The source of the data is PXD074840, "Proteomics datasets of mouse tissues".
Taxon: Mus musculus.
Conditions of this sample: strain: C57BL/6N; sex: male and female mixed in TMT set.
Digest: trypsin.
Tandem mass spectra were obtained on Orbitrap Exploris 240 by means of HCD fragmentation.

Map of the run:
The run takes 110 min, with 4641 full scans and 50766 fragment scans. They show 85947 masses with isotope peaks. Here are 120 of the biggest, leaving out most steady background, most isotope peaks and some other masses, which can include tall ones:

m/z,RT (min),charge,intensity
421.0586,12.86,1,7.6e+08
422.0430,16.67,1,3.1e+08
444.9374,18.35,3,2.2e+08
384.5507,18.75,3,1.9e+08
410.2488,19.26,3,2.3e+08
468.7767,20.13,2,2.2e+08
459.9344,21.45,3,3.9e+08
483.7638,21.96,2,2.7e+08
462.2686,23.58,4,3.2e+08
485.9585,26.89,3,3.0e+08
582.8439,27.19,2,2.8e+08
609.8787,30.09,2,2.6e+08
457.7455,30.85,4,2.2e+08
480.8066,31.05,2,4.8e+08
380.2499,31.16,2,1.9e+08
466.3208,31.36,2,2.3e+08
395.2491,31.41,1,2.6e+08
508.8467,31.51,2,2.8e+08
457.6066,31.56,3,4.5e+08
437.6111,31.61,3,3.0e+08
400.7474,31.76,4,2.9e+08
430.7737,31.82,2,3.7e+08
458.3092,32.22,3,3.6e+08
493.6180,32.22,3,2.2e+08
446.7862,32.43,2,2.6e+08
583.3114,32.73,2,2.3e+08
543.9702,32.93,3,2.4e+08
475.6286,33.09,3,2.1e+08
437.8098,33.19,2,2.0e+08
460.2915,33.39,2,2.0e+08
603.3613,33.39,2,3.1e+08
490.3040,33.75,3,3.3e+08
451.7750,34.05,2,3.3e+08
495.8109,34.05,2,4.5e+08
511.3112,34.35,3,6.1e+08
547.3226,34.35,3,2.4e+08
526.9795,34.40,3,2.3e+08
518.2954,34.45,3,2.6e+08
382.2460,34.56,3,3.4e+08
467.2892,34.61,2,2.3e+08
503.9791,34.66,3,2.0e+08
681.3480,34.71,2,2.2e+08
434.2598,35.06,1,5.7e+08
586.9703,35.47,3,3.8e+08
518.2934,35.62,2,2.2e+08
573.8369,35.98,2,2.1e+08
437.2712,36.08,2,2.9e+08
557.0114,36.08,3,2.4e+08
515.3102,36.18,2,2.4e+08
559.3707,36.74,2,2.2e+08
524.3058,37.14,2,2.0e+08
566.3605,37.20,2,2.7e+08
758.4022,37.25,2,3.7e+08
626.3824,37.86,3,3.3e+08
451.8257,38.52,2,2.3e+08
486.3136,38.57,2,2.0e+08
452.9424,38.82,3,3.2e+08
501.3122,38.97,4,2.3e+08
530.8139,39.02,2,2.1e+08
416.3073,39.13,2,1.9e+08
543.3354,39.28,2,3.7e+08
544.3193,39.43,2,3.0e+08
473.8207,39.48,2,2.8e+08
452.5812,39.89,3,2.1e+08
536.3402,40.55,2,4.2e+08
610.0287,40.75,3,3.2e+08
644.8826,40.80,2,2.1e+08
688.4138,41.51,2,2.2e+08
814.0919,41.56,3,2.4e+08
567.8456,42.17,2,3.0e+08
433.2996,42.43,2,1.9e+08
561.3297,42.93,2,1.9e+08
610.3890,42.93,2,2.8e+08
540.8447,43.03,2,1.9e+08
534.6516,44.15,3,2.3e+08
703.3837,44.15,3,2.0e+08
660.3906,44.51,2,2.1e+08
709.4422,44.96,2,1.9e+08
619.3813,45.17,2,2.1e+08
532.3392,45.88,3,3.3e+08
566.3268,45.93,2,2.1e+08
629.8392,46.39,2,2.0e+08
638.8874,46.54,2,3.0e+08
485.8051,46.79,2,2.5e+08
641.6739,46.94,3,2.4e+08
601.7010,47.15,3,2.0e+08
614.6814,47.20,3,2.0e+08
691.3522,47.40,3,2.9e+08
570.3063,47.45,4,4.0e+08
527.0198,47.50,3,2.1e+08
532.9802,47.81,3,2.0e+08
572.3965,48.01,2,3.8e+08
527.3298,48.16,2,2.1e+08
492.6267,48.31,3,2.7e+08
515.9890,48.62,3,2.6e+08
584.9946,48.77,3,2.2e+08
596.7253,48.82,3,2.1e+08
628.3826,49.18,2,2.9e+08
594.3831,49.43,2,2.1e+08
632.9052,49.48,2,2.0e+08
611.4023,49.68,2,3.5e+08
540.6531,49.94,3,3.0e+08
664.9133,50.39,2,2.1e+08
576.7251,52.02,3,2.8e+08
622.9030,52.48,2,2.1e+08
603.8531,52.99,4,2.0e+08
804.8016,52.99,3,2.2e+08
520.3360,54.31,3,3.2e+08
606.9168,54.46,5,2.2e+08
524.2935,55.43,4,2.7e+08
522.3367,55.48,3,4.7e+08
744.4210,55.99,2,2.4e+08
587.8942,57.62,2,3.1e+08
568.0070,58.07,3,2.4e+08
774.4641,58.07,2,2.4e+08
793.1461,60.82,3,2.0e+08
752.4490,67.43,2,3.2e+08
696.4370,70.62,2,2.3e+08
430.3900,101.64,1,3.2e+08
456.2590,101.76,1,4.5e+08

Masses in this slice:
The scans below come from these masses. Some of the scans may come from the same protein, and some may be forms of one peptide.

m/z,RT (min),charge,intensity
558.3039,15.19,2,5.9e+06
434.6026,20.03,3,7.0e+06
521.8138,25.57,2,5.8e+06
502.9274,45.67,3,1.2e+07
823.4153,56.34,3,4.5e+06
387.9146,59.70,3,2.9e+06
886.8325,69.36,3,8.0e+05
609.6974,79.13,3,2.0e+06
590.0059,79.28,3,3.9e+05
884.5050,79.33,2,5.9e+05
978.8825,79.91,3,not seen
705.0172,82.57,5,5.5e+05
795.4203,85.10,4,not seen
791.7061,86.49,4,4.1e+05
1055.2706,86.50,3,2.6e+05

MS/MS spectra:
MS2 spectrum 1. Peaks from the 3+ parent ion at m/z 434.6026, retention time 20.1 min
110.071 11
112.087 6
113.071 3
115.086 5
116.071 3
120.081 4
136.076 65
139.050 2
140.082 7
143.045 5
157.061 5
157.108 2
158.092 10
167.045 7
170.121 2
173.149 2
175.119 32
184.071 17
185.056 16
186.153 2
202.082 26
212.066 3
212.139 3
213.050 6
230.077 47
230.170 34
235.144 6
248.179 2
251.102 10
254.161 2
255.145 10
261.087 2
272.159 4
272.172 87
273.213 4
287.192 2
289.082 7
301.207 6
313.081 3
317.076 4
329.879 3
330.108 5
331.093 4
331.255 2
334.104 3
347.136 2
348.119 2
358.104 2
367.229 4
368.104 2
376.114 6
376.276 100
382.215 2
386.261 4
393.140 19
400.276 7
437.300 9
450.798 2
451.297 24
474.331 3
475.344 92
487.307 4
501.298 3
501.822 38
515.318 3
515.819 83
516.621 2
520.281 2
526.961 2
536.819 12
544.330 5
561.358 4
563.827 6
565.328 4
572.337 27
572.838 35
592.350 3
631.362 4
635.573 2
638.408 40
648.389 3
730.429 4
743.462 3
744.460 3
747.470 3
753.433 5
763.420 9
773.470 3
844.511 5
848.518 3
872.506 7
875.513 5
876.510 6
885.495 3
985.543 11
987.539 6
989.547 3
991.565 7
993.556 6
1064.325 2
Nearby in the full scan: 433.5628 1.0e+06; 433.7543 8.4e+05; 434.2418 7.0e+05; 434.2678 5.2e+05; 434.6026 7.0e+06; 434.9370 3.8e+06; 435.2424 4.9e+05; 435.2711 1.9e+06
Annotation: 112.087 immonium R-NH3, 157.108 y1-H2O, 158.092 y1-NH3, 175.119 y1, 230.170 tag ion, 254.161 y2-H2O, 255.145 y2-NH3, 272.172 y2, 273.213 a1, 301.207 b1, 400.276 b2, 451.297 b5²⁺, 487.307 b3, 501.298 y7²⁺, 515.819 b6²⁺, 544.330 b4, 631.362 int(SGK(tmt)E), 885.495 y6-NH3
Interpretation: (tmt)-AVSGK(tmt)EPR (confidence 0.99)
Protein: 26S proteasome non-ATPase regulatory subunit 3 (Psmd3, P14685)

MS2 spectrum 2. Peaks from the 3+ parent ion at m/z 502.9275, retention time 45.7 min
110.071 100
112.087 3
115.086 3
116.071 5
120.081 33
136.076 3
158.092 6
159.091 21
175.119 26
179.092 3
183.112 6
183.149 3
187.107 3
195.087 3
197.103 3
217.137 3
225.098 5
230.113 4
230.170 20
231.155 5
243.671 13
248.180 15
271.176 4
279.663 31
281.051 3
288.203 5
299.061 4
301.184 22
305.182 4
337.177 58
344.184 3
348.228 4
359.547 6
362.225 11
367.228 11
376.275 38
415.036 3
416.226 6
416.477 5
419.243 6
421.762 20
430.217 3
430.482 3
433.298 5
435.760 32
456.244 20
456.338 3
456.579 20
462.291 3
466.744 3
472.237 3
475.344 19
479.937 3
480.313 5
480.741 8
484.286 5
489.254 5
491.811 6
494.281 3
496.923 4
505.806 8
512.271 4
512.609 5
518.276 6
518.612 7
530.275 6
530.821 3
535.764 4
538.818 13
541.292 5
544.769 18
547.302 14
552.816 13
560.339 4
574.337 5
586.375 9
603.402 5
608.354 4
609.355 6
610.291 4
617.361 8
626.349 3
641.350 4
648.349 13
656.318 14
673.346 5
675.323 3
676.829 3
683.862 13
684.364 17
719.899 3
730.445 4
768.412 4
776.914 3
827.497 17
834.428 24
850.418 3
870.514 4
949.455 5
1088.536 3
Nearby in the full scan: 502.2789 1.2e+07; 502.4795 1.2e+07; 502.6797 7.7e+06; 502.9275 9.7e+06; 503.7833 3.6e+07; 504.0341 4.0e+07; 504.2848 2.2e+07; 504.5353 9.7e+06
Annotation: 112.087 immonium R-NH3, 158.092 y1-NH3, 159.091 immonium W, 175.119 y1, 230.170 tag ion, 271.176 y2-NH3, 279.663 b3²⁺, 288.203 y2, 337.177 b4²⁺, 419.243 y3, 430.217 b5²⁺, 480.741 b6²⁺, 496.923 prec-H2O³⁺, 530.275 y4-NH3, 535.764 b7-H2O²⁺, 541.292 b3-NH3, 544.769 b7²⁺, 547.302 y4, 610.291 b8²⁺, 648.349 y5, 656.318 b4-NH3, 673.346 b4, 834.428 y6, 949.455 y7, 1088.536 b7
Interpretation: (tmt)-RGDDWTQMLR (confidence 0.99)
Protein: Threonine synthase-like 2 (Thnsl2, Q80W22)
Likely interfering peptide: (tmt)-HLEINPDHPIVETLR [z=4] - 480.313 b2, 609.355 b3, 617.361 y5, 730.445 y6, 827.497 y7

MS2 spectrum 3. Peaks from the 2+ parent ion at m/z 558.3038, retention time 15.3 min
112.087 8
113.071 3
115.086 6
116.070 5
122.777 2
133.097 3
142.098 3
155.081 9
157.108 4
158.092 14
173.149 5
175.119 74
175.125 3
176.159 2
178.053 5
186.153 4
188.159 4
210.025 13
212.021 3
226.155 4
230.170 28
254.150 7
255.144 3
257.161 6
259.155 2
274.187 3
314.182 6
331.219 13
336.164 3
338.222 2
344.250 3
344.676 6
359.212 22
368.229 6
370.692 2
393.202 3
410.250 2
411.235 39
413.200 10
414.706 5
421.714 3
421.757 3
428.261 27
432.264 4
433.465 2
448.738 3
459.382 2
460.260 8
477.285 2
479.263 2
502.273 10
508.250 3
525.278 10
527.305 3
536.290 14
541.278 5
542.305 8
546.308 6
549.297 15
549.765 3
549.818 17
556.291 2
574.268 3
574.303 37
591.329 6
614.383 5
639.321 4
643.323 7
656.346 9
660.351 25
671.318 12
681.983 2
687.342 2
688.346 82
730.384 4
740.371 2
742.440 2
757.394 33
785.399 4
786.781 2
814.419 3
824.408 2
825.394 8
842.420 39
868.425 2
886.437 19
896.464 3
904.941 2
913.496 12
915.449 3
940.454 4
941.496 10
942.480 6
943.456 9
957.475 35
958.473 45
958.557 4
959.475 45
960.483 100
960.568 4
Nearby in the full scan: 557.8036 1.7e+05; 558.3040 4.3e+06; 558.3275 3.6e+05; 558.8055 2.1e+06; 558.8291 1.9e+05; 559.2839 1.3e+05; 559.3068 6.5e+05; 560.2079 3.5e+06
Annotation: 112.087 immonium R-NH3, 155.081 int(PG), 157.108 y1-H2O, 158.092 y1-NH3, 175.119 y1, 230.170 tag ion, 254.150 int(PGV), 257.161 y2-NH3, 274.187 y2, 314.182 y3-NH3, 331.219 a1, 359.212 b1, 370.692 y7-NH3²⁺, 410.250 y4-H2O, 411.235 y4-NH3, 428.261 y4, 432.264 a2, 460.260 b2, 525.278 y5-NH3, 542.305 y5, 546.308 a3, 549.297 prec-H2O²⁺, 556.291 b3-H2O, 574.303 b3, 639.321 y6-NH3, 656.346 y6, 660.351 a4, 671.318 b4-NH3, 688.346 b4, 740.371 y7-NH3, 757.394 y7, 785.399 b5, 814.419 a6, 824.408 b6-H2O, 825.394 b6-NH3, 842.420 b6, 913.496 a7, 941.496 b7
Interpretation: (tmt)-ETNNPGVR (confidence 0.99)
Protein: Cyclic GMP-AMP phosphodiesterase SMPDL3A (Smpdl3a, P70158)

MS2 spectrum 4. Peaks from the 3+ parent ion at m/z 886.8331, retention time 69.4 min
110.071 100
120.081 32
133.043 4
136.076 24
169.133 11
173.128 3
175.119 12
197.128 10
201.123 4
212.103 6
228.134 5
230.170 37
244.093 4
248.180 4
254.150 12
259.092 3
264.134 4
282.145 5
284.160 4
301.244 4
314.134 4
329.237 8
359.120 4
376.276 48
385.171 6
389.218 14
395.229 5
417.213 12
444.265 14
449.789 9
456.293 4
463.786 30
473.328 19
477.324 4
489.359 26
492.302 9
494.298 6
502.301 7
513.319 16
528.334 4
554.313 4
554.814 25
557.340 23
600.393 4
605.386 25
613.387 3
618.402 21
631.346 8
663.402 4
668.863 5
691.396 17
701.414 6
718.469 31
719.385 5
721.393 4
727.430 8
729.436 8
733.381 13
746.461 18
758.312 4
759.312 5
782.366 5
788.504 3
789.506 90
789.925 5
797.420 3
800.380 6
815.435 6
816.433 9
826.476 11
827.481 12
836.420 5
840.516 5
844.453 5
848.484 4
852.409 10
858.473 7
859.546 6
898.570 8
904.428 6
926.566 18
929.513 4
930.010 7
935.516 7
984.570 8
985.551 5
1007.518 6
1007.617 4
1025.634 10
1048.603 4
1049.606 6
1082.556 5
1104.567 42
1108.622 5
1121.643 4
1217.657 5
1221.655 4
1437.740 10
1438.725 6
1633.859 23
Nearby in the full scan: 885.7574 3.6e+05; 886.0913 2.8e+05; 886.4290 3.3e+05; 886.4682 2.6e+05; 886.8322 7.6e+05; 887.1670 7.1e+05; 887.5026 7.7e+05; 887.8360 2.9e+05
Annotation: 110.071 immonium H, 136.076 immonium Y, 169.133 int(VP-CO), 175.119 y1, 197.128 int(VP), 230.170 tag ion, 254.150 int(PVG), 301.244 a1, 314.134 int(DTP), 329.237 b1, 385.171 int(DTPA), 417.213 int(PVGY), 456.293 y4, 463.786 b6²⁺, 492.302 b2, 513.319 b7²⁺, 557.340 y5, 605.386 b3, 718.469 b4, 789.506 b5, 844.453 y8, 898.570 a6, 926.566 b6, 1007.518 y9, 1007.617 b7-H2O, 1025.634 b7, 1104.567 y10, 1217.657 y11, 1437.740 y13, 1633.859 y15
Interpretation: (tmt)-VYIIAHVPVGYLPYATDTPAIR (confidence 0.99)
Protein: Cyclic GMP-AMP phosphodiesterase SMPDL3A (Smpdl3a, P70158)

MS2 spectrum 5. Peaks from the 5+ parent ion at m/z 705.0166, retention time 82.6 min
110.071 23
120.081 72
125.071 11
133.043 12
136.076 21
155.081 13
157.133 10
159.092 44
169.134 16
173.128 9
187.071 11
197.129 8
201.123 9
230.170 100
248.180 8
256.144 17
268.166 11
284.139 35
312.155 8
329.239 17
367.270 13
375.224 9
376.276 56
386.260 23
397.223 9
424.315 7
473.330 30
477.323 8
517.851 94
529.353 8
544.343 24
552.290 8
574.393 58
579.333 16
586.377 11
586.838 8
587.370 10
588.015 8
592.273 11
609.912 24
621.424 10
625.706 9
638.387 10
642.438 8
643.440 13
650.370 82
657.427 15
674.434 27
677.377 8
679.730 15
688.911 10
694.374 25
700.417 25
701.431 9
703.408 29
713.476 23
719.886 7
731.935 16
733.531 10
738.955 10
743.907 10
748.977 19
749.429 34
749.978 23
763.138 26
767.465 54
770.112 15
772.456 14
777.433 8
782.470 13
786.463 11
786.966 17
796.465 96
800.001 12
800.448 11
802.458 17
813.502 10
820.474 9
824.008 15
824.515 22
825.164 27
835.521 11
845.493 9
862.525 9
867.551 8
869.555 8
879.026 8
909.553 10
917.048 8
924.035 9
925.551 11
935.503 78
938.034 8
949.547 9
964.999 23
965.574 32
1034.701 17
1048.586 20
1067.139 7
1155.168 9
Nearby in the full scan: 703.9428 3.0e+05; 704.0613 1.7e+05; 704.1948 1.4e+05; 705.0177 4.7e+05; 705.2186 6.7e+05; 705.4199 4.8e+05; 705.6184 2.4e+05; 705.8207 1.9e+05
Annotation: 136.076 immonium Y, 159.092 immonium W, 173.128 int(IS-CO), 187.071 int(AD), 201.123 int(IS), 230.170 tag ion, 256.144 int(PW-CO), 284.139 int(PW), 329.239 b1, 367.270 y2²⁺, 376.276 y1, 397.223 int(PWL), 517.851 y5²⁺, 544.343 int(WK(tmt)), 574.393 y6²⁺, 579.333 b3, 609.912 y7²⁺, 650.370 b4, 657.427 int(LWK(tmt)), 674.434 y8²⁺, 733.531 y2, 738.955 y9²⁺, 763.138 y14³⁺, 767.465 y10²⁺, 772.456 int(DLWK(tmt)), 796.465 b10²⁺, 802.458 b6-H2O, 820.474 b6, 824.008 y11²⁺, 824.515 y11²⁺ M+1, 825.164 y15³⁺, 917.048 y12²⁺, 935.503 b7, 938.034 b12²⁺, 965.574 y13²⁺, 1034.701 y5, 1048.586 b8
Interpretation: (tmt)-VYSAVADLWK(tmt)PWLGEEAISTLK(tmt)K(tmt) (confidence 0.99)
Protein: Cyclic GMP-AMP phosphodiesterase SMPDL3A (Smpdl3a, P70158)

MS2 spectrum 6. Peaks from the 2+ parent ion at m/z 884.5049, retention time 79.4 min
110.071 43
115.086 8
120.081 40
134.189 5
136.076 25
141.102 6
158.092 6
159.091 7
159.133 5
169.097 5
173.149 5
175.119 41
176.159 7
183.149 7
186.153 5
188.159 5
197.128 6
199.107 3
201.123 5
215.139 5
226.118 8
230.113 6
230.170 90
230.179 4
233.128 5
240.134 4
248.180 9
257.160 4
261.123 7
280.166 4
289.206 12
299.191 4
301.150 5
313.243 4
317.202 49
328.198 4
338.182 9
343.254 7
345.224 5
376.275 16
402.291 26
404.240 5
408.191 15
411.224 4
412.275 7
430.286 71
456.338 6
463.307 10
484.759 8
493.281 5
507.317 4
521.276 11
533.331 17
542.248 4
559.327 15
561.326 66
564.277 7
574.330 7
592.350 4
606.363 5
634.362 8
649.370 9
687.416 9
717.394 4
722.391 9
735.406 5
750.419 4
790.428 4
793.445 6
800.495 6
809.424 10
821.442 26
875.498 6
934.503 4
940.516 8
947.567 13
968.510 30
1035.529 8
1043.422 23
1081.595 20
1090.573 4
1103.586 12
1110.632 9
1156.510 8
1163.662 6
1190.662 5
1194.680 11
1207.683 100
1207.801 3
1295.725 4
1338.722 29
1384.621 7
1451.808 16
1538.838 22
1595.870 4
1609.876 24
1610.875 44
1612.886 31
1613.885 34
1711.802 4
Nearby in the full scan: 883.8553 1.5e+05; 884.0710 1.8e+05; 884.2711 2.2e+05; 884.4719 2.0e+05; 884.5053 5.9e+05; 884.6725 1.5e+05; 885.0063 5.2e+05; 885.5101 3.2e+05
Annotation: 120.081 immonium F, 136.076 immonium Y, 158.092 y1-NH3, 175.119 y1, 197.128 int(LT-H2O), 215.139 int(LT), 230.113 int(TQ), 230.170 tag ion, 233.128 int(PY-CO), 257.160 y2-NH3, 261.123 int(PY), 289.206 a1, 301.150 int(TQA), 317.202 b1, 328.198 y3-NH3, 345.224 y3, 402.291 a2, 408.191 int(PYF), 412.275 b2-H2O, 430.286 b2, 521.276 int(PYFL), 533.331 a3, 561.326 b3, 574.330 y5, 634.362 int(PYFLL), 687.416 y6, 735.406 int(PYFLLT), 793.445 a5, 800.495 y7, 821.442 b5, 875.498 prec-H2O²⁺, 940.516 a6, 947.567 y8, 968.510 b6, 1081.595 b7, 1110.632 y9, 1190.662 y10-NH3, 1194.680 b8, 1207.683 y10, 1295.725 b9, 1338.722 y11, 1451.808 y12
Interpretation: (tmt)-SLMPYFLLTQAVR (confidence 0.99)
Protein: 26S proteasome non-ATPase regulatory subunit 3 (Psmd3, P14685)

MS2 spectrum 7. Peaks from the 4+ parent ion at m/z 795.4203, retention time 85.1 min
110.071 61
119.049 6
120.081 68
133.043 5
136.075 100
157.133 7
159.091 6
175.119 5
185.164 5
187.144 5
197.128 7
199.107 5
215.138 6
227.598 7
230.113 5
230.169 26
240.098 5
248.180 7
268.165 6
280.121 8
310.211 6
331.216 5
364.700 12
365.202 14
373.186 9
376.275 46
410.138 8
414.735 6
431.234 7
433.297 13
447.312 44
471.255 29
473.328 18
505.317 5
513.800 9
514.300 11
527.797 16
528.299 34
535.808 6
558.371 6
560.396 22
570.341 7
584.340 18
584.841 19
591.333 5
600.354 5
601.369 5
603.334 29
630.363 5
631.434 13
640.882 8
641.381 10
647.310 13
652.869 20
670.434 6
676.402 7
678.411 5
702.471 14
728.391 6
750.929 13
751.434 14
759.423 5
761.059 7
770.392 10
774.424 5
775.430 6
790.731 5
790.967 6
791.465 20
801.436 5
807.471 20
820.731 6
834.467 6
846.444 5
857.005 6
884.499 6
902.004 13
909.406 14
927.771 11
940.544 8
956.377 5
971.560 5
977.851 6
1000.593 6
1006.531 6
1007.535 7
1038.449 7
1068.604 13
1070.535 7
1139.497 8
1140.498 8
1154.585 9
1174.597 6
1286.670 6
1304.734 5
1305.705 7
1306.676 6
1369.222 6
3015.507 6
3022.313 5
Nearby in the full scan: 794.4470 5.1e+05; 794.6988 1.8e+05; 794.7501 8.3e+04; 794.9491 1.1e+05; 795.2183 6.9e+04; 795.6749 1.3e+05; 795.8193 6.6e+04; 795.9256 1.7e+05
Annotation: 110.071 immonium H, 120.081 immonium F, 175.119 y1, 230.169 tag ion, 310.211 int(PVL), 431.234 y4, 603.334 b8²⁺, 647.310 y6, 652.869 b9²⁺, 750.929 b11²⁺, 751.434 b11²⁺ M+1, 807.471 b12²⁺, 857.005 b13²⁺, 909.406 y8, 940.544 b6, 1038.449 y9, 1068.604 b7, 1139.497 y10, 1140.498 y10 M+1, 1304.734 b9
Interpretation: (tmt)-LHFEALQHVPVLVLDVTEDFSENAAR (confidence 0.99)
Protein: Deoxyguanosine kinase, mitochondrial (Dguok, Q9QX60)

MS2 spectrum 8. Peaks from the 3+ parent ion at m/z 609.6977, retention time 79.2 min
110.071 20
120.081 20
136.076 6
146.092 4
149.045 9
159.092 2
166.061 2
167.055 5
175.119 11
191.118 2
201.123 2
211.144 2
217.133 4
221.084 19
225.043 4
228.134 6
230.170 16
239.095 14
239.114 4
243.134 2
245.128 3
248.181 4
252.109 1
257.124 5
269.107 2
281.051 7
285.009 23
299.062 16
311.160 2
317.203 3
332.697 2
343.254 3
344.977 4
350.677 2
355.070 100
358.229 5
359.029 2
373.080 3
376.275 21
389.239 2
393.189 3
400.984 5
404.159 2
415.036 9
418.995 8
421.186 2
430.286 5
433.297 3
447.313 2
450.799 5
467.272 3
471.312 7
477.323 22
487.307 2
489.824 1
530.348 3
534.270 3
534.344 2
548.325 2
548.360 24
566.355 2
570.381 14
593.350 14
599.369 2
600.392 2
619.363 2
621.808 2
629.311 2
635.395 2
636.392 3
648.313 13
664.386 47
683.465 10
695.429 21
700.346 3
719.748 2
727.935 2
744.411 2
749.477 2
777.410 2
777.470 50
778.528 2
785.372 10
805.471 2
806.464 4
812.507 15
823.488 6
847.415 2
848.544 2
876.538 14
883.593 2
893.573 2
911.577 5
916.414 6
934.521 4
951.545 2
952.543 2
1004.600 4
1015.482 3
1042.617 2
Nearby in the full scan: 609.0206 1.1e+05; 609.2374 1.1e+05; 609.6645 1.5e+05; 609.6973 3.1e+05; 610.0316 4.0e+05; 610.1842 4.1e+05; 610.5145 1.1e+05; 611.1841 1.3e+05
Annotation: 120.081 immonium F, 136.076 immonium Y, 230.170 tag ion, 317.203 b1, 376.275 y1, 430.286 b2, 467.272 y6-H2O²⁺, 477.323 y2, 530.348 y3-H2O, 548.360 y3, 593.350 b3, 636.392 a4, 664.386 b4, 695.429 y4, 749.477 a5, 777.470 b5, 805.471 y5-H2O, 806.464 y5-NH3, 823.488 y5, 848.544 a6, 876.538 b6, 934.521 y6-NH3, 951.545 y6, 952.543 y6 M+1, 1004.600 b7
Interpretation: (tmt)-SLYALVQQFATK(tmt) (confidence 0.99)
Protein: Cyclic GMP-AMP phosphodiesterase SMPDL3A (Smpdl3a, P70158)

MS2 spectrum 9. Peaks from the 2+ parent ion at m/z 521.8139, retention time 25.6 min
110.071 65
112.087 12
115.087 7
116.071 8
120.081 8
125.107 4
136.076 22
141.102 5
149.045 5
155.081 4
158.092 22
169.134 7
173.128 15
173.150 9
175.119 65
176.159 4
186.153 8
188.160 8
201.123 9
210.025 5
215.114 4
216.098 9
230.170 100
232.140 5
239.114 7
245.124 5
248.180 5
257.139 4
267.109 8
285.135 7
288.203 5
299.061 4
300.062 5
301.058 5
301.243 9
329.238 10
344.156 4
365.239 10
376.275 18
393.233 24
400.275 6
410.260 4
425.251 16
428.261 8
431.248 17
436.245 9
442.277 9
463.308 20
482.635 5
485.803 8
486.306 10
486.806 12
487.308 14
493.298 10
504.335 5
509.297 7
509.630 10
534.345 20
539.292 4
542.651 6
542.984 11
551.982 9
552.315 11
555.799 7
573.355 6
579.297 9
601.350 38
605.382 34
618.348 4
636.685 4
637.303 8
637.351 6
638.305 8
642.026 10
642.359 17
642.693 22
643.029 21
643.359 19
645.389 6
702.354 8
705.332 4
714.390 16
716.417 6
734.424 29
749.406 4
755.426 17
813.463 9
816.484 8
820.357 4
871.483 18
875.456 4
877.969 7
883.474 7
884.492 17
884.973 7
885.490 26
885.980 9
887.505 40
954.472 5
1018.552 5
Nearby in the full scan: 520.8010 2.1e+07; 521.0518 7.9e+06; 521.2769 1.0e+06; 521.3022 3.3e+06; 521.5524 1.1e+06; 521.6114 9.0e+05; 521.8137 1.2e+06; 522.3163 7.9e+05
Annotation: 112.087 immonium R-NH3, 158.092 y1-NH3, 175.119 y1, 230.170 tag ion, 288.203 y2, 301.243 a1, 329.238 b1, 400.275 b2, 425.251 y4-NH3, 442.277 y4, 487.308 b3, 539.292 y5-NH3, 573.355 a4, 601.350 b4, 714.390 y7, 755.426 b6
Interpretation: (tmt)-VASNPGLR (confidence 0.99)
Protein: Cyclic GMP-AMP phosphodiesterase SMPDL3A (Smpdl3a, P70158)

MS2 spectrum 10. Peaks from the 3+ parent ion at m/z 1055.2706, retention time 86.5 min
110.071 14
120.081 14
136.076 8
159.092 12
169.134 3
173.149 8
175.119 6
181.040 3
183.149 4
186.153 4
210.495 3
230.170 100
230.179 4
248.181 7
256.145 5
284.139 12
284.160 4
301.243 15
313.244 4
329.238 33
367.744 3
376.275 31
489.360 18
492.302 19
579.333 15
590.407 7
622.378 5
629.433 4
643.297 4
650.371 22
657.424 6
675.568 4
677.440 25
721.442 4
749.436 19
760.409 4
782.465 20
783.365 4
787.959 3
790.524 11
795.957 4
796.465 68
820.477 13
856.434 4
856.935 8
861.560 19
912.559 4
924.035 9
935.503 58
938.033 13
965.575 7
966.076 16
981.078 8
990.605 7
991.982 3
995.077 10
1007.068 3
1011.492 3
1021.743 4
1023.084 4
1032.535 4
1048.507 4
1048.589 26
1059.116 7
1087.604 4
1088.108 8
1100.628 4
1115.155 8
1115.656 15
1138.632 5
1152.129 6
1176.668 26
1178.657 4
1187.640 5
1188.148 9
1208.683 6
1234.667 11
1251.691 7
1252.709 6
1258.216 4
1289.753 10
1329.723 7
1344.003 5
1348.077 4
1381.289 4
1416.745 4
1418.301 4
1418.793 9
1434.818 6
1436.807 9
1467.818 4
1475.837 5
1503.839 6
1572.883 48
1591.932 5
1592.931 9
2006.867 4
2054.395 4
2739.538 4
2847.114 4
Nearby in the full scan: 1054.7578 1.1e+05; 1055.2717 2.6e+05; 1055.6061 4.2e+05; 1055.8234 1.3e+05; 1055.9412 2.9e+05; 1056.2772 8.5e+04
Against scan 5, the neutral mass is about 357.26 Da lighter. The peaks in common include scan 5's b3, b4, b6, b7, b8, b10²⁺, b12²⁺ and y1. Shifted by that mass: scan 5's y5 to 677.440 (y4 here).
Annotation: 136.076 immonium Y, 159.092 immonium W, 230.170 tag ion, 256.145 int(PW-CO), 284.139 int(PW), 301.243 a1, 329.238 b1, 376.275 y1, 489.360 y2, 492.302 b2, 579.333 b3, 590.407 y3, 622.378 a4, 650.371 b4, 657.424 int(LWK(tmt)), 677.440 y4, 721.442 a5, 749.436 b5, 787.959 b10-NH3²⁺, 790.524 y5, 796.465 b10²⁺, 820.477 b6, 861.560 y6, 935.503 b7, 938.033 b12²⁺, 965.575 y13²⁺, 966.076 y13²⁺ M+1, 990.605 y7, 1023.084 b14²⁺, 1048.589 b8, 1087.604 b15²⁺, 1088.108 b15²⁺ M+1, 1115.155 y15²⁺, 1115.656 y15²⁺ M+1, 1152.129 b16²⁺, 1176.668 y9, 1187.640 b17²⁺, 1188.148 b17²⁺ M+1, 1234.667 b9, 1289.753 y10, 1329.723 b20-NH3²⁺, 1418.301 y21²⁺, 1418.793 y21²⁺ M+1, 1475.837 y11, 1572.883 y12, 1591.932 b10
Interpretation: (tmt)-VYSAVADLWK(tmt)PWLGEEAISTLK(tmt) (confidence 0.99)
Protein: Cyclic GMP-AMP phosphodiesterase SMPDL3A (Smpdl3a, P70158)

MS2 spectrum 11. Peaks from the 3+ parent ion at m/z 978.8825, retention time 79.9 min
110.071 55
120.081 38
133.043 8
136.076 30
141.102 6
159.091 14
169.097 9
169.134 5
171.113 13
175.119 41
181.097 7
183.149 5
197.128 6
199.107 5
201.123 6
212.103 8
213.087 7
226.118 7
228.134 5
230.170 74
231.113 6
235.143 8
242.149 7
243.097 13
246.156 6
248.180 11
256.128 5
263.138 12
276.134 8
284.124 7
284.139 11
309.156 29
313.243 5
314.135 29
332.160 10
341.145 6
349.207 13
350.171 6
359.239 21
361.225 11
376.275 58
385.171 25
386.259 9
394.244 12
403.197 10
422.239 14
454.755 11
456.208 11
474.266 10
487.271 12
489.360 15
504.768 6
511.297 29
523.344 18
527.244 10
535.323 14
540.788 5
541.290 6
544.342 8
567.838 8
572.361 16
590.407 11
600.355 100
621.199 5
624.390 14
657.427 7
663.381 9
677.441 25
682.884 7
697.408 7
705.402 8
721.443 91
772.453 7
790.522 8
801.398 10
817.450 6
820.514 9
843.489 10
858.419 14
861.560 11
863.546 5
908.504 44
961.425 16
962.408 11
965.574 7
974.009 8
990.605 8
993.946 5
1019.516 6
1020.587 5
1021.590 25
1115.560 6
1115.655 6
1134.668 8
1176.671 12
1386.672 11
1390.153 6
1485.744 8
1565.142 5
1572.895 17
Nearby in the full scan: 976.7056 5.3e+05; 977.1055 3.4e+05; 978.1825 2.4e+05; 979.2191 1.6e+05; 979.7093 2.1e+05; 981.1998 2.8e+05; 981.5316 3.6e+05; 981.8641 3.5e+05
Compared with scan 10, the neutral mass is about 229.16 Da lighter. Shared peaks include scan 10's y3, y4, y5, y6, y7, y9, y12 and y13²⁺. Moved by the same mass, divided by the ion's charge: scan 10's b2 to 263.138, b3 to 350.171, b14²⁺ to 908.504.
Annotation: 136.076 immonium Y, 159.091 immonium W, 230.170 tag ion, 235.143 a2, 242.149 int(AVA), 263.138 b2, 332.160 b3-H2O, 350.171 b3, 376.275 y1, 403.197 b4-H2O, 489.360 y2, 590.407 y3, 657.427 int(LWK(tmt)), 677.441 y4, 772.453 int(DLWK(tmt)), 790.522 y5, 861.560 y6, 908.504 b14²⁺, 965.574 y13²⁺, 990.605 y7, 1176.671 y9, 1572.895 y12
Interpretation: VYSAVADLWK(tmt)PWLGEEAISTLK(tmt) (confidence 0.99)
Protein: Cyclic GMP-AMP phosphodiesterase SMPDL3A (Smpdl3a, P70158)

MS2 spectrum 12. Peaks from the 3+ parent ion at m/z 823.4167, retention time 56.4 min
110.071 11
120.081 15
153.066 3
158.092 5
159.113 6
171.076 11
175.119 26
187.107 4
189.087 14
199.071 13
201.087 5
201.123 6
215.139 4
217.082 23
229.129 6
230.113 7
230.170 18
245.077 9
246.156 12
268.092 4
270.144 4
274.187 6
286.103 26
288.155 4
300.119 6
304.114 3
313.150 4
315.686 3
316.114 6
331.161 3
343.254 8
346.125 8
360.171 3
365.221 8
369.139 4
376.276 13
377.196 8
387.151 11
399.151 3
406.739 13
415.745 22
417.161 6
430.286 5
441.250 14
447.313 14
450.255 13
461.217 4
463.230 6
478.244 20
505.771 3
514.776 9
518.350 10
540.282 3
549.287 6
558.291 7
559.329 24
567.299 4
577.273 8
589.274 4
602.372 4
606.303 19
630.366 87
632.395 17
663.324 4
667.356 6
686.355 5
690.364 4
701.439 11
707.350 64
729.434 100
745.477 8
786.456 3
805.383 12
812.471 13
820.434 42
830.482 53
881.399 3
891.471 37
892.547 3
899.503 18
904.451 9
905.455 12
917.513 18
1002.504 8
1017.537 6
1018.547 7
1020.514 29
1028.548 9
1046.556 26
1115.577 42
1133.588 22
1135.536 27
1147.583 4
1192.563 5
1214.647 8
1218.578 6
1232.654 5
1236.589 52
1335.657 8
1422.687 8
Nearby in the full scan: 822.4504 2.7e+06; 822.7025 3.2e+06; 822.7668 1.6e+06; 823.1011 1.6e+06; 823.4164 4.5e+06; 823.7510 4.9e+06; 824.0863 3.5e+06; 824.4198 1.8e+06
Annotation: 158.092 y1-NH3, 159.113 int(SV-CO), 171.076 int(TS-H2O), 175.119 y1, 187.107 int(SV), 189.087 int(TS), 199.071 int(SE-H2O), 201.087 int(EA), 201.123 int(VT), 215.139 int(IT), 217.082 int(SE), 229.129 y2-NH3, 230.113 int(TQ), 230.170 tag ion, 245.077 int(DE), 246.156 y2, 270.144 int(VTS-H2O), 286.103 int(SES-H2O), 288.155 int(VTS), 304.114 int(SES), 313.150 int(TQT-H2O), 316.114 int(DEA), 331.161 int(TQT), 343.254 b1, 346.125 int(TDE), 360.171 y3-NH3, 377.196 y3, 417.161 int(TDEA), 430.286 b2, 461.217 y4-NH3, 478.244 y4, 559.329 b3, 589.274 y5-NH3, 602.372 a4, 606.303 y5, 630.366 b4, 701.439 a5, 707.350 y6, 729.434 b5, 812.471 b6-H2O, 820.434 y7, 830.482 b6, 891.471 y8, 899.503 b7-H2O, 917.513 b7, 1002.504 y9-H2O, 1020.514 y9, 1028.548 b8-H2O, 1046.556 b8, 1115.577 b9-H2O, 1133.588 b9, 1135.536 y10, 1214.647 b10-H2O, 1218.578 y11-H2O, 1232.654 b10, 1236.589 y11, 1335.657 y12, 1422.687 y13
Interpretation: (tmt)-LSEAVTSESVTDEAITQTMAR (confidence 0.99)
Protein: Threonine synthase-like 2 (Thnsl2, Q80W22)

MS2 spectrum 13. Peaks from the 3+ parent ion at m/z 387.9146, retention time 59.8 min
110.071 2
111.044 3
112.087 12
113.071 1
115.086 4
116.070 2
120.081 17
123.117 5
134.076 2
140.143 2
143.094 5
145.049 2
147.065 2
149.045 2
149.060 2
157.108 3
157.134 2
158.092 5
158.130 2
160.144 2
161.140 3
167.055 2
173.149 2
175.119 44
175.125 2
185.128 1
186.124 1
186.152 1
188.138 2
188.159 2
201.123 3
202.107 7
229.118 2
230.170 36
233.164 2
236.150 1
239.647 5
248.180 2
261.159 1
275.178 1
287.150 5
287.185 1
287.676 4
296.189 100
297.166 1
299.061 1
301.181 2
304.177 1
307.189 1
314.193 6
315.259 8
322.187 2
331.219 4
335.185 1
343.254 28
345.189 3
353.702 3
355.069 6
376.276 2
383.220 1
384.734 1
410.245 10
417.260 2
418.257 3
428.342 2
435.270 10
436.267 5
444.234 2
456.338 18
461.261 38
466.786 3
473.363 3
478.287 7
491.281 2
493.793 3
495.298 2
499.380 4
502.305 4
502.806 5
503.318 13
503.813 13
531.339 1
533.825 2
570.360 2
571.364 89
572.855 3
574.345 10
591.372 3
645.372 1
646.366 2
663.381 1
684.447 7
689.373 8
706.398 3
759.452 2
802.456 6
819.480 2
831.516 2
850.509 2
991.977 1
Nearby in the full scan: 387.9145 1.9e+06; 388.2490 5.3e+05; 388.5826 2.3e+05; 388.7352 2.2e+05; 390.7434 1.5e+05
Annotation: 112.087 immonium R-NH3, 120.081 immonium F, 157.108 y1-H2O, 158.092 y1-NH3, 175.119 y1, 201.123 int(LD-CO), 229.118 int(LD), 230.170 tag ion, 233.164 int(IF-CO), 239.647 y3²⁺, 261.159 int(IF), 287.676 y4-NH3²⁺, 296.189 y4²⁺, 304.177 int(FR), 314.193 y2-NH3, 315.259 a1, 331.219 y2, 343.254 b1, 345.189 y5-NH3²⁺, 353.702 y5²⁺, 410.245 y6²⁺, 417.260 int(IFR), 428.342 a2, 456.338 b2, 461.261 y3-NH3, 478.287 y3, 571.364 b3, 574.345 y4-NH3, 591.372 y4, 684.447 b4, 689.373 y5-NH3, 706.398 y5, 802.456 y6-NH3, 819.480 y6, 831.516 b5
Interpretation: (tmt)-LLDIFRR (confidence 0.98)
Protein: Cyclic GMP-AMP phosphodiesterase SMPDL3A (Smpdl3a, P70158) (or a close relative)

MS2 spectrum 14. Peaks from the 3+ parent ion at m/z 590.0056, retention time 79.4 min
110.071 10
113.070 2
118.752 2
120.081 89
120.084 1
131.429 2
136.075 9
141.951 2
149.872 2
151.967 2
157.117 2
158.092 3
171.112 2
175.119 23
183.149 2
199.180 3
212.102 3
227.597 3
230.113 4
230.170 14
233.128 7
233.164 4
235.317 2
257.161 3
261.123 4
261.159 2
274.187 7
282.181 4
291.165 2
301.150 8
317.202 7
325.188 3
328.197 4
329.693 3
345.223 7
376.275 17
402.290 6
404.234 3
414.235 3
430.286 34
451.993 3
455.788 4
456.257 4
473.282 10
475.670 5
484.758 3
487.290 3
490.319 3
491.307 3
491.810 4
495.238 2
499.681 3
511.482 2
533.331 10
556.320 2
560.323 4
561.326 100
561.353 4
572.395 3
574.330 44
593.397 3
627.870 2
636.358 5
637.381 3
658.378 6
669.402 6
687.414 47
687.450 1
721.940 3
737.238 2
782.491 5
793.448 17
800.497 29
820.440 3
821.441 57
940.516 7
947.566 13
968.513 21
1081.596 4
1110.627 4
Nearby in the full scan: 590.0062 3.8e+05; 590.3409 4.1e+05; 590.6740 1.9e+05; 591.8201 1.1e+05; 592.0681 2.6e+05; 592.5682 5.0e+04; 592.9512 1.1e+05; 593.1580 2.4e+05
Same neutral mass as scan 6, at another charge and at about the same time. Recurring here: scan 6's b7, y1, y3, y5, y6, y7, y8 and y9.
Annotation: 120.081 immonium F, 136.075 immonium Y, 158.092 y1-NH3, 171.112 int(AV), 175.119 y1, 212.102 int(TQ-H2O), 230.113 int(TQ), 230.170 tag ion, 233.128 int(PY-CO), 233.164 int(FL-CO), 257.161 y2-NH3, 261.123 int(PY), 261.159 int(FL), 274.187 y2, 301.150 int(TQA), 317.202 b1, 328.197 y3-NH3, 345.223 y3, 402.290 a2, 414.235 int(LTQA), 430.286 b2, 456.257 y4-NH3, 473.282 y4, 533.331 a3, 556.320 y5-H2O, 561.326 b3, 574.330 y5, 658.378 b4, 669.402 y6-H2O, 687.414 y6, 782.491 y7-H2O, 793.448 a5, 800.497 y7, 821.441 b5, 940.516 a6, 947.566 y8, 968.513 b6, 1081.596 b7, 1110.627 y9
Interpretation: (tmt)-SLMPYFLLTQAVR (confidence 0.99)
Protein: 26S proteasome non-ATPase regulatory subunit 3 (Psmd3, P14685)

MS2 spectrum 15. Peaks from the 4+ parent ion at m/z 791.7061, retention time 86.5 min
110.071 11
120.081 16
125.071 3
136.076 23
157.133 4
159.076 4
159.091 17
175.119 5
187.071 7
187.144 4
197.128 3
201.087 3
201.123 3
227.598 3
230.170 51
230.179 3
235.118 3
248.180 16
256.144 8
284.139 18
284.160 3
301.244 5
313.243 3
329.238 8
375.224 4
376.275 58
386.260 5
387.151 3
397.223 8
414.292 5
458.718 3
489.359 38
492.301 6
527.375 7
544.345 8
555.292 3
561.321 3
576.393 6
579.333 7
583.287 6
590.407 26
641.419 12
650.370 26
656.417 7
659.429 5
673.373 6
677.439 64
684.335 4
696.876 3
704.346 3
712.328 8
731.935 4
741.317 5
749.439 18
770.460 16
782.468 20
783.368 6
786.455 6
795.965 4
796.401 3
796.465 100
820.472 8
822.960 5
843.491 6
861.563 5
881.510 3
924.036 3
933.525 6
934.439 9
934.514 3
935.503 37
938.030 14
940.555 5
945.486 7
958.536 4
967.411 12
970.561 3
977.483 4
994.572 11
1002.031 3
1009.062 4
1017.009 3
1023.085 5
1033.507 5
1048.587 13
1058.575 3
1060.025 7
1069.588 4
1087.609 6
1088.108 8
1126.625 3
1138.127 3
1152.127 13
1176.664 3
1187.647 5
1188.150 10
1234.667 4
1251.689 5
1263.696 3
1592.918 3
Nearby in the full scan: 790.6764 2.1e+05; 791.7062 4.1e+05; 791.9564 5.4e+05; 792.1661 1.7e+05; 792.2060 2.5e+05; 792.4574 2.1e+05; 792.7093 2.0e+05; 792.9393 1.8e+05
The same neutral mass as scan 10, at another charge and at about the same time. Recurring here: scan 10's b16²⁺, b17²⁺, y1, y2, y3, y4, y6 and y9.
Annotation: 136.076 immonium Y, 159.076 int(SA), 159.091 immonium W, 187.071 int(AD), 201.087 int(EA), 201.123 int(IS), 230.170 tag ion, 256.144 int(PW-CO), 284.139 int(PW), 301.244 a1, 329.238 b1, 376.275 y1, 387.151 int(GEEA), 397.223 int(PWL), 489.359 y2, 492.301 b2, 544.345 int(WK(tmt)), 561.321 b3-H2O, 579.333 b3, 583.287 int(PWLGE), 590.407 y3, 650.370 b4, 659.429 y4-H2O, 677.439 y4, 712.328 int(PWLGEE), 749.439 b5, 796.465 b10²⁺, 820.472 b6, 861.563 y6, 935.503 b7, 938.030 b12²⁺, 994.572 b13²⁺, 1023.085 b14²⁺, 1048.587 b8, 1087.609 b15²⁺, 1088.108 b15²⁺ M+1, 1152.127 b16²⁺, 1176.664 y9, 1187.647 b17²⁺, 1188.150 b17²⁺ M+1, 1234.667 b9
Interpretation: (tmt)-VYSAVADLWK(tmt)PWLGEEAISTLK(tmt) (confidence 0.99)
Protein: Cyclic GMP-AMP phosphodiesterase SMPDL3A (Smpdl3a, P70158)

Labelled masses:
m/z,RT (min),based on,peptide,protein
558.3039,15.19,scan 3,(tmt)-ETNNPGVR,Smpdl3a
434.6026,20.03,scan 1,(tmt)-AVSGK(tmt)EPR,Psmd3
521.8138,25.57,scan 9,(tmt)-VASNPGLR,Smpdl3a
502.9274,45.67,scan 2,(tmt)-RGDDWTQMLR,Thnsl2
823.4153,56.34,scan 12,(tmt)-LSEAVTSESVTDEAITQTMAR,Thnsl2
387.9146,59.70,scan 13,(tmt)-LLDIFRR,Smpdl3a (or a close relative)
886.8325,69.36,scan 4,(tmt)-VYIIAHVPVGYLPYATDTPAIR,Smpdl3a
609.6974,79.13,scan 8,(tmt)-SLYALVQQFATK(tmt),Smpdl3a
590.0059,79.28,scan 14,(tmt)-SLMPYFLLTQAVR,Psmd3
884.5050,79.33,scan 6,(tmt)-SLMPYFLLTQAVR,Psmd3
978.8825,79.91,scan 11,VYSAVADLWK(tmt)PWLGEEAISTLK(tmt),Smpdl3a
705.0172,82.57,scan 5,(tmt)-VYSAVADLWK(tmt)PWLGEEAISTLK(tmt)K(tmt),Smpdl3a
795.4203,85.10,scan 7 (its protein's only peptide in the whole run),(tmt)-LHFEALQHVPVLVLDVTEDFSENAAR,Dguok (rests on one peptide)
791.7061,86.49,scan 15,(tmt)-VYSAVADLWK(tmt)PWLGEEAISTLK(tmt),Smpdl3a
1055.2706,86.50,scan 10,(tmt)-VYSAVADLWK(tmt)PWLGEEAISTLK(tmt),Smpdl3a

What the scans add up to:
- Scans 1, 6 and 14: 2 peptides of 26S proteasome non-ATPase regulatory subunit 3 (Psmd3, P14685). These scans cover residues 81-88 and 352-364 of its 530 residues.
- Scans 2 and 12: 2 peptides of Threonine synthase-like 2 (Thnsl2, Q80W22). These scans cover residues 360-380 and 455-464 of its 483 residues.
- Scans 3, 4, 5, 8, 9, 10, 11, 13 and 15: 7 peptides of Cyclic GMP-AMP phosphodiesterase SMPDL3A (Smpdl3a, P70158). These scans cover residues 164-186, 194-201, 244-265, 272-278, 326-333 and 384-395 of its 445 residues. 1 of the peptides could also come from a close relative.